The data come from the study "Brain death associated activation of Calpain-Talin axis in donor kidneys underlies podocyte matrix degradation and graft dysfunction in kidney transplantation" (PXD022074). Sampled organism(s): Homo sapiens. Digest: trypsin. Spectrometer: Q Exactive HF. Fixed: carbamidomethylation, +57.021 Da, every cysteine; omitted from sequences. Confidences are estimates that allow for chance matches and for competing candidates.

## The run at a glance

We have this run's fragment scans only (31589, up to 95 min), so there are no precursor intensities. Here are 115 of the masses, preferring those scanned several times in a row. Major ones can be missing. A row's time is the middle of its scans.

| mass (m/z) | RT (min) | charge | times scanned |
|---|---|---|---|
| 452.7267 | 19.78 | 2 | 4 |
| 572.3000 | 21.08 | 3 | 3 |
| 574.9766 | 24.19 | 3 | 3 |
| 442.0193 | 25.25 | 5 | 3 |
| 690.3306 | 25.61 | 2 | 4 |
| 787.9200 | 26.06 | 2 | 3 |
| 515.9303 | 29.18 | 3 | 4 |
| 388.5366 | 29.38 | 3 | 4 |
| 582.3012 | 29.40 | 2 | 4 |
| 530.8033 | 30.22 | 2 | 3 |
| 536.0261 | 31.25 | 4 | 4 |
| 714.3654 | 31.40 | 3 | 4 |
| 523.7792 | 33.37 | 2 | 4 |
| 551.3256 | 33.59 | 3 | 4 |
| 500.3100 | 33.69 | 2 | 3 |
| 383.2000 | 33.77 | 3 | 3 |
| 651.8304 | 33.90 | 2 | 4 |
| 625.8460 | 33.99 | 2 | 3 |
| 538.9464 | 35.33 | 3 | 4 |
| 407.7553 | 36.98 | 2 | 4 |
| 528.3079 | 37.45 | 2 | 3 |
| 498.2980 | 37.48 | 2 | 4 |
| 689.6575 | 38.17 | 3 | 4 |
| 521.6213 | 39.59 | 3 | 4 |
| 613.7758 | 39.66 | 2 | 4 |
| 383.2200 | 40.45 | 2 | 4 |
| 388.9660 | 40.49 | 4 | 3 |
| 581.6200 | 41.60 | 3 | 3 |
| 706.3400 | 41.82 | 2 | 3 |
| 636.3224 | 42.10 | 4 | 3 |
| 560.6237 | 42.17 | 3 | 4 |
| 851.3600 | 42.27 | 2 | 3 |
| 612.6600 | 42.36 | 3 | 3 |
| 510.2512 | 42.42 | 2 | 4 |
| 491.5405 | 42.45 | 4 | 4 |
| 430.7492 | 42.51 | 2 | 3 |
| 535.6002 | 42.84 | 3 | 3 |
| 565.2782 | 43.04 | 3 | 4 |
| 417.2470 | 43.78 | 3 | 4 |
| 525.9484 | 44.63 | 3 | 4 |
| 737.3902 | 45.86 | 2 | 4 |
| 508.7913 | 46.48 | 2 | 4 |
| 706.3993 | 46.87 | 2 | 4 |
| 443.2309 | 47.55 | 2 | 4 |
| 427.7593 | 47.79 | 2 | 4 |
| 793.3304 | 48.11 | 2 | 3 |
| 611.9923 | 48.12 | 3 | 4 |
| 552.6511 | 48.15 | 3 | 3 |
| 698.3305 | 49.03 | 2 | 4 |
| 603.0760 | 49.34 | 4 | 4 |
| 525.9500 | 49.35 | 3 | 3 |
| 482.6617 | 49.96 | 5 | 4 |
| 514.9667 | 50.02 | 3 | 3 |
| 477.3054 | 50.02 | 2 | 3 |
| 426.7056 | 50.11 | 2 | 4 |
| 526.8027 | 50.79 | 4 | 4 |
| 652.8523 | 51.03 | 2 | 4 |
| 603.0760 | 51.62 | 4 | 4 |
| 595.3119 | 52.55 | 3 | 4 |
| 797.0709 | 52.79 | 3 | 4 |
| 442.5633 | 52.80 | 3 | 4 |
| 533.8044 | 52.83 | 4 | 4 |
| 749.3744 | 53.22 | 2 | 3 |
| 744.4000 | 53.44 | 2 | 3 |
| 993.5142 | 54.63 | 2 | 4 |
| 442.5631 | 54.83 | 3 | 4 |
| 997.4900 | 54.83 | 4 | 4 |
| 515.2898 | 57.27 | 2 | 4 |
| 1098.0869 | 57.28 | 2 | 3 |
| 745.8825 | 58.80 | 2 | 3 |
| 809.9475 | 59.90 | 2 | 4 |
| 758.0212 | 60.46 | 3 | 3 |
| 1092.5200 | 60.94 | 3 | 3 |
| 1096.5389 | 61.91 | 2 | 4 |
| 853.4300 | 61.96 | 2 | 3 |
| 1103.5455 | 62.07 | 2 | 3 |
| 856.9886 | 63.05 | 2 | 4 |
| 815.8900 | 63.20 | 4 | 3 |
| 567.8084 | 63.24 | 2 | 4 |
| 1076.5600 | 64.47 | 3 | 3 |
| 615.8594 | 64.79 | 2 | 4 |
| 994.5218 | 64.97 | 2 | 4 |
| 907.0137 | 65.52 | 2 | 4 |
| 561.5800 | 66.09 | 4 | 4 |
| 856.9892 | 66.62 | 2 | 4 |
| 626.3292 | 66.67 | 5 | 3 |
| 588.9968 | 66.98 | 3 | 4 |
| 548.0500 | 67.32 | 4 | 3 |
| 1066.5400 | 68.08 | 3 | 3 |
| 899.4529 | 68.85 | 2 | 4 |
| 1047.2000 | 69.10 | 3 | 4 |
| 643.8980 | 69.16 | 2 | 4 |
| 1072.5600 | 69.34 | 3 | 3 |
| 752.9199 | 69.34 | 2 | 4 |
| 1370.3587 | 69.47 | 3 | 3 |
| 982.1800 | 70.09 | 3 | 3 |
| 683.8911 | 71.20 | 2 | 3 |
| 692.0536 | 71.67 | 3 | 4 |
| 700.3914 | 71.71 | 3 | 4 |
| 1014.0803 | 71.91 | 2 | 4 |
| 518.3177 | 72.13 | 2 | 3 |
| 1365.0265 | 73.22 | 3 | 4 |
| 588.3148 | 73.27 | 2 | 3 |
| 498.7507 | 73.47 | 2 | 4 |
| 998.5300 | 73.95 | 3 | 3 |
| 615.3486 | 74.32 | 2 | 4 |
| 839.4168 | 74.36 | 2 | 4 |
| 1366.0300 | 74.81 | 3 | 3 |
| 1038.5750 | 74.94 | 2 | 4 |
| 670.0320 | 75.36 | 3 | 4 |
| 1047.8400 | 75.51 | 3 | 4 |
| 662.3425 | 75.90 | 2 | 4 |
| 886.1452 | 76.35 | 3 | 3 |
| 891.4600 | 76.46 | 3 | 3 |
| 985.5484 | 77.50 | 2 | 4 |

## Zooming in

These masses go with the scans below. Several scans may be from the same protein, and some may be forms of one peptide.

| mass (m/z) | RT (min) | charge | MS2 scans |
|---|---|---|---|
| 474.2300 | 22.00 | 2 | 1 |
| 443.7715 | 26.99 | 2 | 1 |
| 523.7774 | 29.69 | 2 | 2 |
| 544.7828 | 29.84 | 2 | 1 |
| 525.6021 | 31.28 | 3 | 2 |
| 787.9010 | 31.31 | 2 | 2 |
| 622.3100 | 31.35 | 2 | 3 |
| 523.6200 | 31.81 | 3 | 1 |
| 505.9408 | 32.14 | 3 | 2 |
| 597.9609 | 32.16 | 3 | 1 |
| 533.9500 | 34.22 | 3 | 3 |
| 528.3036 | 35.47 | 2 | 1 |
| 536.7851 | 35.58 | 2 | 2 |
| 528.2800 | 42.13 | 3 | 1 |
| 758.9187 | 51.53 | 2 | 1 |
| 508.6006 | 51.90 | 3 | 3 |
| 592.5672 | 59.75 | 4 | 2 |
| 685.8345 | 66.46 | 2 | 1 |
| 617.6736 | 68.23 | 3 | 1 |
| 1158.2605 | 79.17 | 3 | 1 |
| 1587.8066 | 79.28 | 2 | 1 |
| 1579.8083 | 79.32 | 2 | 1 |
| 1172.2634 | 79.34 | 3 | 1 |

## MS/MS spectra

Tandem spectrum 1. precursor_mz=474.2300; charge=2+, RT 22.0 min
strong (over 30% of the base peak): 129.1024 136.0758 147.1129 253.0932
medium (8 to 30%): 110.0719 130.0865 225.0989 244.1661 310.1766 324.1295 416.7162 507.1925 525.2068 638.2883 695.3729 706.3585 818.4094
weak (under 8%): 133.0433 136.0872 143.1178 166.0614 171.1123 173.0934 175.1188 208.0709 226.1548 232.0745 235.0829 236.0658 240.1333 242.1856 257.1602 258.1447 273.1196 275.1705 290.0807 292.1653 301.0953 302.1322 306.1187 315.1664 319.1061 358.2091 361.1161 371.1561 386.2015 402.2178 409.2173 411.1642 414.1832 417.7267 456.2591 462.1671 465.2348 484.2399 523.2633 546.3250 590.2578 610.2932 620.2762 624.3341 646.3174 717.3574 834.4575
What each peak is: 110.0719 imm. H, 129.1024 y1-H2O, 130.0865 y1-NH3, 136.0758 imm. Y, 147.1129 y1, 225.0989 a2, 235.0829 b2-H2O, 253.0932 b2, 273.1196 internal ASN, 292.1653 y2-H2O, 306.1187 b3-H2O, 310.1766 y2, 315.1664 internal SNI, 324.1295 b3, 386.2015 internal ASNI, 411.1642 b4, 416.7162 y7^2, 465.2348 precursor-H2O^2, 507.1925 b5-H2O, 525.2068 b5, 610.2932 a6, 620.2762 b6-H2O, 624.3341 y5, 638.2883 b6, 695.3729 y6
Candidates, best first:
#1 DHASNIYK - good, 90%

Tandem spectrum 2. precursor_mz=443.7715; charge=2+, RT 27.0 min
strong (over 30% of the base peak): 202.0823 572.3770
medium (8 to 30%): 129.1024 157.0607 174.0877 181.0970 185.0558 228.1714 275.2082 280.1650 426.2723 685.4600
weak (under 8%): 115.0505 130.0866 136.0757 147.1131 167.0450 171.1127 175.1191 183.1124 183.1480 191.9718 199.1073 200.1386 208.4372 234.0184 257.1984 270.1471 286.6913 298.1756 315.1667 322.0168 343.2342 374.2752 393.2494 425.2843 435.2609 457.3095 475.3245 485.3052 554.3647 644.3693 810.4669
What each peak is: 129.1024 y1-H2O, 130.0866 y1-NH3, 147.1131 y1, 171.1127 internal PT-CO, 174.0877 a2, 181.0970 internal PT-H2O, 185.0558 b2-NH3, 199.1073 internal PT, 202.0823 b2, 228.1714 internal VK, 257.1984 y2-H2O, 275.2082 y2, 280.1650 internal PTV-H2O, 286.6913 y5^2, 298.1756 internal PTV, 315.1667 b3, 343.2342 y6^2, 374.2752 y3, 426.2723 internal PTVK, 435.2609 precursor-NH3^2, 457.3095 y4-H2O, 475.3245 y4, 554.3647 y5-H2O, 572.3770 y5, 685.4600 y6
Candidates, best first:
#1 SNLPTVKK - firm, 99%

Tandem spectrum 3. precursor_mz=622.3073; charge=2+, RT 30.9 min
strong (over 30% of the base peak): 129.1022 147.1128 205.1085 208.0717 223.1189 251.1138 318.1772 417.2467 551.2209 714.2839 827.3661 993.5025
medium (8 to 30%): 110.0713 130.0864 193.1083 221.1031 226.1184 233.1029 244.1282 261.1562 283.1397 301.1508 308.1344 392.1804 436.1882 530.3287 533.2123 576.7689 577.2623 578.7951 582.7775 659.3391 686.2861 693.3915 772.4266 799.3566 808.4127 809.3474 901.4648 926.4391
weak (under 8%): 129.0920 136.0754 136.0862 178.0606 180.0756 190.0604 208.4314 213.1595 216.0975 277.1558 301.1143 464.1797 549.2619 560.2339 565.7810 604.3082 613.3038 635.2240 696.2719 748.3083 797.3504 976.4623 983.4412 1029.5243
What each peak is: 110.0713 imm. H, 129.1022 y1-H2O, 130.0864 y1-NH3, 136.0754 imm. Y, 147.1128 y1, 213.1595 internal LV, 223.1189 a2, 233.1029 b2-H2O, 244.1282 y2-NH3, 251.1138 b2, 261.1562 y2, 277.1558 internal YL, 301.1143 internal GQD, 301.1508 y3-NH3, 308.1344 b3, 318.1772 y3, 392.1804 internal DYL, 417.2467 y4, 436.1882 b4, 464.1797 internal GQDY, 530.3287 y5, 533.2123 b5-H2O, 549.2619 b10^2, 551.2209 b5, 565.7810 y10^2, 613.3038 precursor-H2O^2, 686.2861 a6, 693.3915 y6, 696.2719 b6-H2O, 714.2839 b6, 808.4127 y7, 809.3474 b7-H2O, 827.3661 b7, 926.4391 b8, 976.4623 y9-NH3, 993.5025 y9
Candidates, best first:
#1 [+26.0157]-SHGQDYLVGNK - good, 90%

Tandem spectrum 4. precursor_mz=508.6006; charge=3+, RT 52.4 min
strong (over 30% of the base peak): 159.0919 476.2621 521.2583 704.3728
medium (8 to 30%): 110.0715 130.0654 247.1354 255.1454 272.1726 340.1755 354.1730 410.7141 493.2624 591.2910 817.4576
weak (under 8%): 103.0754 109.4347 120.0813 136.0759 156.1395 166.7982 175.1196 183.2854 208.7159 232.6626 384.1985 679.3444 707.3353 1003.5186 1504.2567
What each peak is: 110.0715 imm. H, 136.0759 imm. Y, 591.2910 y5, 704.3728 y6, 707.3353 b6, 817.4576 y7
Candidates, best first:
#1 YSVEDLLISHGYK - tentative, 50%

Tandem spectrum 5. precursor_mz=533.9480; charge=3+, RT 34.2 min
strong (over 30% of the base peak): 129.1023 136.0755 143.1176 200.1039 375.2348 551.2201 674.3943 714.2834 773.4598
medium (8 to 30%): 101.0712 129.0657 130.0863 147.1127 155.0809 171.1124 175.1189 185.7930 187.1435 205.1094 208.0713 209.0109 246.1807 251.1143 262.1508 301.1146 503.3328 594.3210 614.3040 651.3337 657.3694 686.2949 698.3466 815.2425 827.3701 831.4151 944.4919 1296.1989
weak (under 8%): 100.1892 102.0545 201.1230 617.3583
Compared with scan 3, the neutral mass is about 356.22 Da heavier. Shared peaks include that scan's b2, b5, b6 and b7. Shifted by that mass: that scan's y1 to 503.3328 (y4 here), y3 to 674.3943 (y6 here), y4 to 773.4598 (y7 here).
What each peak is: 101.0712 imm. Q, 136.0755 imm. Y, 175.1189 y1, 201.1230 internal LS, 251.1143 b2, 262.1508 y2, 301.1146 internal GQD, 375.2348 y3, 503.3328 y4, 551.2201 b5, 657.3694 y6-NH3, 674.3943 y6, 714.2834 b6, 773.4598 y7, 827.3701 b7
Candidates, best first:
#1 [+26.0157]-SHGQDYLVGNKLSR - fair, 80%

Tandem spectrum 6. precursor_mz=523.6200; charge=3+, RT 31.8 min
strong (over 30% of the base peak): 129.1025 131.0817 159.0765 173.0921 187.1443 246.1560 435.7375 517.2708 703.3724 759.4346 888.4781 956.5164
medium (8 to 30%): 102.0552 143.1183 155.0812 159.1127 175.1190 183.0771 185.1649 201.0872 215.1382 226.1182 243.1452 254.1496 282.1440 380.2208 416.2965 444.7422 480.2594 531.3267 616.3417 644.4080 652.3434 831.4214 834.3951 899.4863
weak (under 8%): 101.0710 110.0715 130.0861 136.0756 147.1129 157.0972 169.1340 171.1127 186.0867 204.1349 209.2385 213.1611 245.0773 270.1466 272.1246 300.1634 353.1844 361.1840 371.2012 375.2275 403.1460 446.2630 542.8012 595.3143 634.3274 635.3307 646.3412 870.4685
What each peak is: 102.0552 a1, 173.0921 a2, 175.1190 y1, 183.0771 b2-H2O, 201.0872 b2, 246.1560 y2, 254.1496 internal GPV, 272.1246 internal GVD, 282.1440 b3-H2O, 300.1634 y6-NH3^2, 353.1844 b4-H2O, 361.1840 y3, 371.2012 internal ANKG, 517.2708 y5, 595.3143 b6-H2O, 616.3417 y6, 652.3434 b7-H2O, 703.3724 y7, 899.4863 y9, 956.5164 y10
Candidates, best first:
#1 EAVANKGPVSVGVDAR - firm, 99%
Probably co-isolated: SAEDLDKLR, 2+, precursor 523.78. Ions: 159.0765 b2, 403.1460 b4, 416.2965 y3, 531.3267 y4, 644.4080 y5, 759.4346 y6, 888.4781 y7

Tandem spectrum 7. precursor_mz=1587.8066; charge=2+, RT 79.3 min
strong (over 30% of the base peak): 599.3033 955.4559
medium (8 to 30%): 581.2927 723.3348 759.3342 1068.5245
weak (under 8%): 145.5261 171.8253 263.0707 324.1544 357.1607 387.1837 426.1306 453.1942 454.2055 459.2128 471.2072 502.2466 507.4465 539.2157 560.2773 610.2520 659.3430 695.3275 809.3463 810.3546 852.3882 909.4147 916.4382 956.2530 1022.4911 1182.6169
What each peak is: 263.0707 internal DM[+15.9949], 324.1544 internal PPE, 357.1607 internal PVC, 387.1837 y3-H2O, 426.1306 internal DM[+15.9949]Y, 502.2466 y4, 539.2157 internal IDM[+15.9949]Y, 560.2773 b5, 581.2927 y5-H2O, 599.3033 y5, 659.3430 b6-CH4SO, 723.3348 b6, 759.3342 y6, 955.4559 y8, 1022.4911 b9, 1068.5245 y9
Candidates, best first:
#1 ALIDM[+15.9949]YIEGIADLGEM[+15.9949]ILLLPVCPPEEK - good, 90%

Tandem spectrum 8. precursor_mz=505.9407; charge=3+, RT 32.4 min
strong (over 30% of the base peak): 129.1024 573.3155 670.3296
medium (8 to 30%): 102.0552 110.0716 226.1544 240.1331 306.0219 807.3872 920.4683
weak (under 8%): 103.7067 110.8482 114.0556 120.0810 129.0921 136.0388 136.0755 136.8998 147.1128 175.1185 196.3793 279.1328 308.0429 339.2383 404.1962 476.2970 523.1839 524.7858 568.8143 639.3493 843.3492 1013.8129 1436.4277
What each peak is: 102.0552 imm. E, 110.0716 imm. H, 114.0556 b1, 120.0810 imm. F, 136.0755 imm. Y, 175.1185 y1, 226.1544 internal KP, 339.2383 internal PKL, 404.1962 y6^2, 476.2970 internal PKLH, 524.7858 y8^2, 573.3155 y9^2, 670.3296 y5, 807.3872 y6, 920.4683 y7
Candidates, best first:
#1 [+42.0106]-AEKPKLHYFNAR - firm, 99%

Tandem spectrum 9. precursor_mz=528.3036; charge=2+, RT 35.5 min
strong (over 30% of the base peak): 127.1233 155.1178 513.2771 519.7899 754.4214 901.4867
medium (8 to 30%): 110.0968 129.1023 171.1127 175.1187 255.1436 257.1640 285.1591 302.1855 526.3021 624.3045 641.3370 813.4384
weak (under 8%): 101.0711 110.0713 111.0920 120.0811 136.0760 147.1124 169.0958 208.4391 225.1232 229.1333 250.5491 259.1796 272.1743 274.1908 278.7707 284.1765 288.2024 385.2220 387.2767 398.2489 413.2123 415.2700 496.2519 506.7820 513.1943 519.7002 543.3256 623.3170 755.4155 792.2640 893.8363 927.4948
What each peak is: 101.0711 imm. Q, 120.0811 imm. F, 127.1233 a1, 155.1178 b1, 175.1187 y1, 255.1436 y2-NH3, 272.1743 y2, 274.1908 a2, 284.1765 b2-H2O, 285.1591 b2-NH3, 302.1855 b2, 387.2767 a3, 415.2700 b3, 496.2519 y5-NH3, 513.2771 y5, 519.7899 precursor-NH3^2, 526.3021 b4-NH3, 543.3256 b4, 624.3045 y6-NH3, 641.3370 y6, 754.4214 y7, 901.4867 y8
Candidates, best first:
#1 [+26.0157]-KFLQPGSPR - good, 90%

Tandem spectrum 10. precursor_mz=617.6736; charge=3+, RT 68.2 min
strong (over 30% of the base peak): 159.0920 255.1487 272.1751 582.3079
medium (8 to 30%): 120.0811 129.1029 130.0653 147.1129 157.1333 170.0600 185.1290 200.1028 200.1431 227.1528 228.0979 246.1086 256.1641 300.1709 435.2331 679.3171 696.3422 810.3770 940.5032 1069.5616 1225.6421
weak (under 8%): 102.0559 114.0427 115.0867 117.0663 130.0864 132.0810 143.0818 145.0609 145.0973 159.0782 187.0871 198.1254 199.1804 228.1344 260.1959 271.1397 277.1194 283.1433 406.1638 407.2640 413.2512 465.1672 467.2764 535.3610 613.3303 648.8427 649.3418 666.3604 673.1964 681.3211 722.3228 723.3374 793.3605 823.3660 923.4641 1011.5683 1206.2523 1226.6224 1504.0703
What each peak is: 102.0559 imm. E, 120.0811 imm. F, 129.1029 y1-H2O, 130.0864 y1-NH3, 147.1129 y1, 159.0920 imm. W, 200.1028 internal AAG, 228.1344 internal AGV, 256.1641 internal LAA, 260.1959 y2, 271.1397 internal AAAG, 272.1751 a2, 300.1709 b2, 407.2640 y3, 413.2512 b3, 535.3610 y4, 613.3303 y10^2, 648.8427 y11^2, 649.3418 y11^2+i, 940.5032 y7, 1069.5616 y8, 1225.6421 y10
Candidates, best first:
#1 WLLAAAGVEFEEKFIK - firm, 99%

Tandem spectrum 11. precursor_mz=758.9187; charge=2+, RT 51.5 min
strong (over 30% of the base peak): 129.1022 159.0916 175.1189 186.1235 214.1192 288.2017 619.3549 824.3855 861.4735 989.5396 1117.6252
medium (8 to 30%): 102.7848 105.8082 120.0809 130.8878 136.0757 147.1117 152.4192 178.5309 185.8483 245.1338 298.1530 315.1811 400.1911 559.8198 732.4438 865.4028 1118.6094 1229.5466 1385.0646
What each peak is: 120.0809 imm. F, 159.0916 imm. W, 175.1189 y1, 186.1235 a2, 214.1192 b2, 315.1811 internal WK, 400.1911 b3, 619.3549 y5, 732.4438 y6, 861.4735 y7, 989.5396 y8, 1117.6252 y9
Candidates, best first:
#1 NVWKQELPLSFR - firm, 99%

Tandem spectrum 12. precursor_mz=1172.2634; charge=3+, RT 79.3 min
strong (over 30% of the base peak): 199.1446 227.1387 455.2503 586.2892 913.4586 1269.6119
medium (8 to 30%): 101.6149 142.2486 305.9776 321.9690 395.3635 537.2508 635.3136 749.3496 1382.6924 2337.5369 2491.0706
What each peak is: 199.1446 a2, 227.1387 b2, 455.2503 b4, 537.2508 y9^2, 586.2892 b5, 635.3136 y11^2, 749.3496 b6, 913.4586 y8, 1269.6119 y11, 1382.6924 y12
Candidates, best first:
#1 [+42.0106]-ALIDMYIEGIADLGEM[+15.9949]ILLLPVCPPEEKDAK - tentative, 40%

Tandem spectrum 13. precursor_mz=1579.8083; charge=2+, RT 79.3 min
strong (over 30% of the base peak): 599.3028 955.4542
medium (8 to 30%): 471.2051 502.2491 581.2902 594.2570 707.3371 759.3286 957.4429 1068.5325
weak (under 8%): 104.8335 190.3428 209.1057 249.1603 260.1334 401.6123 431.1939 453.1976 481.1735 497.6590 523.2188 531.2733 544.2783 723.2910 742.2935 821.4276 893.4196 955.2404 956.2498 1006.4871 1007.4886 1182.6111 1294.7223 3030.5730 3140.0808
Compared with scan 7, the neutral mass is about 16.00 Da lighter. Recurring here: that scan's y4, y5, y6, y8 and y9. Moved by the same mass: that scan's b5 to 544.2783, b6 to 707.3371, b9 to 1006.4871.
What each peak is: 453.1976 internal PPEE, 502.2491 y4, 523.2188 internal IDMY, 544.2783 b5, 581.2902 y5-H2O, 599.3028 y5, 707.3371 b6, 759.3286 y6, 955.4542 y8, 1006.4871 b9, 1068.5325 y9
Candidates, best first:
#1 ALIDMYIEGIADLGEM[+15.9949]ILLLPVCPPEEK - good, 90%

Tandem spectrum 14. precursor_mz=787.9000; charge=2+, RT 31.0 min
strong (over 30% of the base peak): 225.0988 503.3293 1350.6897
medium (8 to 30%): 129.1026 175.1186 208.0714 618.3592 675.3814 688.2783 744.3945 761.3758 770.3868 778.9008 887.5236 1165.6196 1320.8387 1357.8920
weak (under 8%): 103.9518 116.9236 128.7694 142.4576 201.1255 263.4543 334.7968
What each peak is: 175.1186 y1, 201.1255 internal LS, 225.0988 b2, 503.3293 y4, 618.3592 y5, 675.3814 y6, 688.2783 b6, 744.3945 y13^2, 778.9008 precursor-H2O^2, 887.5236 y8, 1165.6196 y10, 1350.6897 y12
Candidates, best first:
#1 SHGQDYLVGN[+0.9840]KLSR - good, 95%

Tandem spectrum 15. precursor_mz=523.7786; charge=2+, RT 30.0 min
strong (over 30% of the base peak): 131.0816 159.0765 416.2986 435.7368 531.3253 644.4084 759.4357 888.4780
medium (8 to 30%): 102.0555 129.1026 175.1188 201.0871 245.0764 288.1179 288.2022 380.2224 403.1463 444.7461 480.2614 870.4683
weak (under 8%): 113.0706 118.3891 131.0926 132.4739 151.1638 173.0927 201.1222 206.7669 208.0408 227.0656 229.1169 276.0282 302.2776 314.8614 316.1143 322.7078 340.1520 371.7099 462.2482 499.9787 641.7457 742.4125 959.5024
What each peak is: 102.0555 imm. E, 131.0816 a2, 159.0765 b2, 173.0927 internal AE-CO, 175.1188 y1, 201.0871 internal AE, 201.1222 internal DL-CO, 227.0656 internal ED-H2O, 229.1169 internal DL, 245.0764 internal ED, 288.1179 b3, 288.2022 y2, 316.1143 internal AED, 322.7078 y5^2, 371.7099 y6-NH3^2, 380.2224 y6^2, 403.1463 b4, 416.2986 y3, 435.7368 y7-H2O^2, 444.7461 y7^2, 480.2614 y8^2, 531.3253 y4, 644.4084 y5, 742.4125 y6-NH3, 759.4357 y6, 870.4683 y7-H2O, 888.4780 y7
Candidates, best first:
#1 SAEDLDKLR - firm, 99%

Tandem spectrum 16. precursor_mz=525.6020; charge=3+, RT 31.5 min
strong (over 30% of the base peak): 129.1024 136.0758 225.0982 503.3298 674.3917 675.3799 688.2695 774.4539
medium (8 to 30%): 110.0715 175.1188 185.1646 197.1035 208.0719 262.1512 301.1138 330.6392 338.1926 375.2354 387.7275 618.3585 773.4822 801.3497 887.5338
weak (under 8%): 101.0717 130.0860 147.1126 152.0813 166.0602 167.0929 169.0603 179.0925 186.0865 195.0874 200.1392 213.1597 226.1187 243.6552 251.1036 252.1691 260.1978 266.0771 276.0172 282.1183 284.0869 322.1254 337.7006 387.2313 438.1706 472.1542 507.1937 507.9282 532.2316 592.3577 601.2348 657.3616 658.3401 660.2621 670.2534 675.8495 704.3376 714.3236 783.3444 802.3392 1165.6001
Same neutral mass as scan 14, in a different charge state and at about the same time. Recurring here: scan 14's b2, b6, y1, y4, y5, y6 and y8.
What each peak is: 101.0717 imm. Q, 110.0715 imm. H, 136.0758 imm. Y, 167.0929 internal HG-CO, 175.1188 y1, 185.1646 internal LV-CO, 186.0865 internal GQ, 195.0874 internal HG, 197.1035 a2, 213.1597 internal LV, 225.0982 b2, 243.6552 y4-NH3^2, 252.1691 y4^2, 262.1512 y2, 282.1183 b3, 301.1138 internal GQD, 338.1926 y6^2, 375.2354 y3, 387.7275 y7^2, 438.1706 internal HGQD, 503.3298 y4, 507.1937 b5-H2O, 618.3585 y5, 657.3616 y6-H2O, 670.2534 b6-H2O, 675.3799 y6, 675.8495 y12^2, 688.2695 b6, 774.4539 y7, 783.3444 b7-H2O, 801.3497 b7, 887.5338 y8
Candidates, best first:
#1 SHGQDYLVGN[+0.9840]KLSR - firm, 99%

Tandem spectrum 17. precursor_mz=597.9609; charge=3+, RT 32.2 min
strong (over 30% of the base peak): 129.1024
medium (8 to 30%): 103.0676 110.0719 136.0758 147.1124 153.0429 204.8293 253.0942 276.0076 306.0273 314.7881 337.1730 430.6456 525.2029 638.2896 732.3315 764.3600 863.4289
Against scan 1, the neutral mass is about 844.42 Da heavier. Recurring here: scan 1's b2, b5, b6 and y1.
What each peak is: 110.0719 imm. H, 129.1024 y1-H2O, 136.0758 imm. Y, 147.1124 y1, 253.0942 b2, 525.2029 b5, 638.2896 b6, 764.3600 y7, 863.4289 y8
Candidates, best first:
#1 DHASNIYKVEGGCITK - good, 90%

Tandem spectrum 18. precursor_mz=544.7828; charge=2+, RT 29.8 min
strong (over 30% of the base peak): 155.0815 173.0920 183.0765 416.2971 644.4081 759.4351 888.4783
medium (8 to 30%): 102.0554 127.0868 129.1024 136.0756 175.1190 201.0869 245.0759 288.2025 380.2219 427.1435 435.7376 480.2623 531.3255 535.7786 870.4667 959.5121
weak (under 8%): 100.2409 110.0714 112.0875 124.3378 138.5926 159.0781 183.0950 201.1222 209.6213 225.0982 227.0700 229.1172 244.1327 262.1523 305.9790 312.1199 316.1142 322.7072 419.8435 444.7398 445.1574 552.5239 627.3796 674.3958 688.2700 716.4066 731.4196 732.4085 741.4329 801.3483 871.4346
Against scan 15, this peptide measures about 42.01 Da heavier. The peaks in common include that scan's y4, y5, y5^2, y6, y6^2, y7, y7^2 and y8^2. Moved by the same mass: scan 15's b2 to 201.0869, b4 to 445.1574.
What each peak is: 102.0554 a1, 112.0875 imm. R-NH3, 173.0920 a2, 175.1190 y1, 183.0765 b2-H2O, 201.0869 b2, 201.1222 internal DL-CO, 229.1172 internal DL, 245.0759 internal ED, 288.2025 y2, 312.1199 b3-H2O, 316.1142 internal AED, 322.7072 y5^2, 380.2219 y6^2, 416.2971 y3, 427.1435 b4-H2O, 435.7376 y7-H2O^2, 444.7398 y7^2, 445.1574 b4, 480.2623 y8^2, 531.3255 y4, 535.7786 precursor-H2O^2, 627.3796 y5-NH3, 644.4081 y5, 741.4329 y6-H2O, 759.4351 y6, 870.4667 y7-H2O, 888.4783 y7, 959.5121 y8
Candidates, best first:
#1 [+42.0106]-SAEDLDKLR - fair, 80%

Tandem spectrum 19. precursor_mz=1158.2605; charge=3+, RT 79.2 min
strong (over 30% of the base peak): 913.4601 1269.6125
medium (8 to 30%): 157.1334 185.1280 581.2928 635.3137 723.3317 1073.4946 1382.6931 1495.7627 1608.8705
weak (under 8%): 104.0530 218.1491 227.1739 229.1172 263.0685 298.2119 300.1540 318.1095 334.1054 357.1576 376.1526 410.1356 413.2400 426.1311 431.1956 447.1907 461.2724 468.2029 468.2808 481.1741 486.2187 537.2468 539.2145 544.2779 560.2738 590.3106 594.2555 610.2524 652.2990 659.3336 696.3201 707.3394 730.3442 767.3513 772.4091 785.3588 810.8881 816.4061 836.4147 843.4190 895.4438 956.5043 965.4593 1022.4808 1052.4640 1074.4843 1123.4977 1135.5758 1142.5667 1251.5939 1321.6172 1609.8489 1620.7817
Relative to scan 7, the neutral mass is about 298.16 Da heavier. The peaks in common include that scan's b5, b6 and b9.
What each peak is: 104.0530 imm. M, 157.1334 a2, 185.1280 b2, 218.1491 y2, 227.1739 internal LI, 229.1172 internal ID, 263.0685 internal DM[+15.9949], 298.2119 b3, 300.1540 internal IEG, 318.1095 internal GEM, 357.1576 internal PVC, 376.1526 internal IDM[+15.9949], 413.2400 b4, 426.1311 internal DM[+15.9949]Y, 431.1956 internal LGEM, 461.2724 y4, 537.2468 y9^2, 539.2145 internal IDM[+15.9949]Y, 560.2738 b5, 581.2928 internal PPEEK, 590.3106 y5, 635.3137 y11^2, 659.3336 b6-CH4SO, 696.3201 internal PPEEKD, 723.3317 b6, 816.4061 y7, 836.4147 b7, 895.4438 y8-H2O, 913.4601 y8, 965.4593 b8, 1022.4808 b9, 1073.4946 y9, 1135.5758 b10, 1251.5939 y11-H2O, 1269.6125 y11, 1321.6172 b12, 1382.6931 y12, 1495.7627 y13, 1608.8705 y14, 1620.7817 b15
Candidates, best first:
#1 ALIDM[+15.9949]YIEGIADLGEMILLLPVCPPEEKDAK - firm, 99%

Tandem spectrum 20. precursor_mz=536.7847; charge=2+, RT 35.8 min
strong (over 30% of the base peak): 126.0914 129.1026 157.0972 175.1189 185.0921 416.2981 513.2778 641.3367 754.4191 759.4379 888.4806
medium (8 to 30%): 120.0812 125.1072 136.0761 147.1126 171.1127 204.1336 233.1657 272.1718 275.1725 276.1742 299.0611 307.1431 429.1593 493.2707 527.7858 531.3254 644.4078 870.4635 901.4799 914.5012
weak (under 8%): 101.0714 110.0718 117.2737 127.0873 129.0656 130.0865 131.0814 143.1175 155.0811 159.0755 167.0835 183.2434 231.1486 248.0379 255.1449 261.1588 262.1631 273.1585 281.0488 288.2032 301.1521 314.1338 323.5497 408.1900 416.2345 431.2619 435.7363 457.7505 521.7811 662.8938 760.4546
What each peak is: no ion series assigned
Candidates, best first: no peptide assigned

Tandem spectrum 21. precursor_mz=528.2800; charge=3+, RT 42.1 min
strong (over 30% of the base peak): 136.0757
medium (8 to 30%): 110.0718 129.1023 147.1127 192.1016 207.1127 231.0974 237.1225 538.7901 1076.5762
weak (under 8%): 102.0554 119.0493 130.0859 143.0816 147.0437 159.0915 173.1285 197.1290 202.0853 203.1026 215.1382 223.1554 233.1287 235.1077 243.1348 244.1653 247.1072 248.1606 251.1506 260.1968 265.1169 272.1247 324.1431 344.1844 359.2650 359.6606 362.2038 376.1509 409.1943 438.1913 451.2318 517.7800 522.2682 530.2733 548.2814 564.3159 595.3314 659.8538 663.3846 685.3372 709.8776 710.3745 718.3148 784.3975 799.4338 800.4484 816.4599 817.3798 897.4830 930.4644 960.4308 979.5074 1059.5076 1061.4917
What each peak is: 102.0554 imm. E, 129.1023 y1-H2O, 130.0859 y1-NH3, 136.0757 imm. Y, 147.1127 y1, 203.1026 internal TE-CO, 215.1382 internal EL-CO, 231.0974 internal TE, 237.1225 a2, 243.1348 internal EL, 247.1072 b2-H2O, 260.1968 y2, 265.1169 b2, 344.1844 internal TEL, 359.2650 y3, 376.1509 b3-H2O, 522.2682 precursor-H2O^3, 530.2733 y9-NH3^2, 538.7901 y9^2, 595.3314 y10^2, 659.8538 y11^2, 710.3745 y12^2, 718.3148 internal PYGRED, 799.4338 y7-NH3, 816.4599 y7, 1076.5762 y9
Candidates, best first:
#1 YTELPYGREDVLK - good, 90%

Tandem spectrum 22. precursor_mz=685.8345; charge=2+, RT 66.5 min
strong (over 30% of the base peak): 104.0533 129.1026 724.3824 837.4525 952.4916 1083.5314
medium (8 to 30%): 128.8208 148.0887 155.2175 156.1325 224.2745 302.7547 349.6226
What each peak is: 104.0533 imm. M, 129.1026 a2, 724.3824 y6, 837.4525 y7, 952.4916 y8, 1083.5314 y9
Candidates, best first:
#1 GVMMDISAPFFR - good, 90%

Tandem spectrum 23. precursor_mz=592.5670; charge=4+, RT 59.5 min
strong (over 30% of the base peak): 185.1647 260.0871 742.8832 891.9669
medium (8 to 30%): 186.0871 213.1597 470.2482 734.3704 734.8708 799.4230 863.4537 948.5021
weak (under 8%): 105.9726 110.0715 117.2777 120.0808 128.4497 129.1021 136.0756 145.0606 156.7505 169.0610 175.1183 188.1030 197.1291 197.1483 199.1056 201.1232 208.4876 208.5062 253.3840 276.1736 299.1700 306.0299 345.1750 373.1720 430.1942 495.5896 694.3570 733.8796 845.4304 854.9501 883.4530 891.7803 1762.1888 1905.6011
What each peak is: 110.0715 imm. H, 120.0808 imm. F, 145.0606 internal SG, 175.1183 y1, 185.1647 a2, 186.0871 internal GQ, 199.1056 internal PT, 201.1232 internal LS, 213.1597 b2, 260.0871 internal SGD, 299.1700 internal LGQ, 373.1720 internal LSGD, 470.2482 y4, 495.5896 y13^3, 694.3570 y12^2, 733.8796 y13-H2O^2, 734.3704 y13-NH3^2, 734.8708 y13-NH3^2+i, 742.8832 y13^2, 799.4230 y14^2, 845.4304 y7, 854.9501 y15-NH3^2, 863.4537 y15^2, 883.4530 y16-NH3^2, 891.9669 y16^2, 948.5021 y17^2
Candidates, best first:
#1 VLSGDLGQLPTGIRDFVEHSAR - good, 90%

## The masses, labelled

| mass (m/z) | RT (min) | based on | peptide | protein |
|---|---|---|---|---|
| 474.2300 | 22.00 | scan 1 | DHASNIYK | CD151 |
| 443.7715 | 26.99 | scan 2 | SNLPTVKK | GSTA1 (or a close relative) |
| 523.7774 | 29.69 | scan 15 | SAEDLDKLR | GSTA1 (or a close relative) |
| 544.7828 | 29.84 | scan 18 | [+42.0106]-SAEDLDKLR (uncertain) | GSTA1 (or a close relative), if the peptide is right |
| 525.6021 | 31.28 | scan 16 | SHGQDYLVGN[+0.9840]KLSR | GSTA1 (or a close relative) |
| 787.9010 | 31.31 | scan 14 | SHGQDYLVGN[+0.9840]KLSR | GSTA1 (or a close relative) |
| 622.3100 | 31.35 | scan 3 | [+26.0157]-SHGQDYLVGNK | GSTA1 (or a close relative) |
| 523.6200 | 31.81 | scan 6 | EAVANKGPVSVGVDAR | CTSS |
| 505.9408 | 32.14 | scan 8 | [+42.0106]-AEKPKLHYFNAR | GSTA1 |
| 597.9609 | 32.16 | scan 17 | DHASNIYKVEGGCITK | CD151 |
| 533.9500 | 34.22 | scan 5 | [+26.0157]-SHGQDYLVGNKLSR (uncertain) | GSTA1 (or a close relative), if the peptide is right |
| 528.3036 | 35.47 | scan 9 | [+26.0157]-KFLQPGSPR | GSTA1 (or a close relative) |
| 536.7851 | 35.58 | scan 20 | unassigned | - |
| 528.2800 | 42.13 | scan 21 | YTELPYGREDVLK | CTSS |
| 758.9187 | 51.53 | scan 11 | NVWKQELPLSFR | C4orf33 |
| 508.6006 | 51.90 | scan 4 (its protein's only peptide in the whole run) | YSVEDLLISHGYK (uncertain) | JCAD, if the peptide is right (rests on one peptide) |
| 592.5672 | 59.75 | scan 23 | VLSGDLGQLPTGIRDFVEHSAR | PCK2 |
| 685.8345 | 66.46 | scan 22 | GVMMDISAPFFR | C4orf33 |
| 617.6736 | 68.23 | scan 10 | WLLAAAGVEFEEKFIK | GSTA1 (or a close relative) |
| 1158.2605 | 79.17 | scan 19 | ALIDM[+15.9949]YIEGIADLGEMILLLPVCPPEEKDAK | GSTA1 |
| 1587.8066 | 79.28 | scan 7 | ALIDM[+15.9949]YIEGIADLGEM[+15.9949]ILLLPVCPPEEK | GSTA1 |
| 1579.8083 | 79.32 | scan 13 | ALIDMYIEGIADLGEM[+15.9949]ILLLPVCPPEEK | GSTA1 |
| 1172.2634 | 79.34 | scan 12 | [+42.0106]-ALIDMYIEGIADLGEM[+15.9949]ILLLPVCPPEEKDAK (only a guess) | GSTA1, if the peptide is right |

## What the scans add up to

- Scans 1 and 17: 2 peptides of CD151 antigen (CD151, P48509). These scans cover residues 196-211 of its 253 residues.
- Scans 2, 3, 7, 8, 9, 10, 13, 14, 15, 16 and 19: 9 peptides of Glutathione S-transferase A1 (GSTA1, P08263). These scans cover residues 2-13, 21-45, 90-120, 142-155 and 189-204 of its 222 residues. 6 of the peptides could also come from a close relative. Scans 5, 12 and 18 may belong here too.
- Scans 6 and 21: 2 peptides of Cathepsin S (CTSS, P25774). These scans cover residues 227-255 of its 331 residues.
- Scans 11 and 22: 2 peptides of UPF0462 protein C4orf33 (C4orf33, Q8N1A6). These scans cover residues 29-40 and 95-106 of its 199 residues.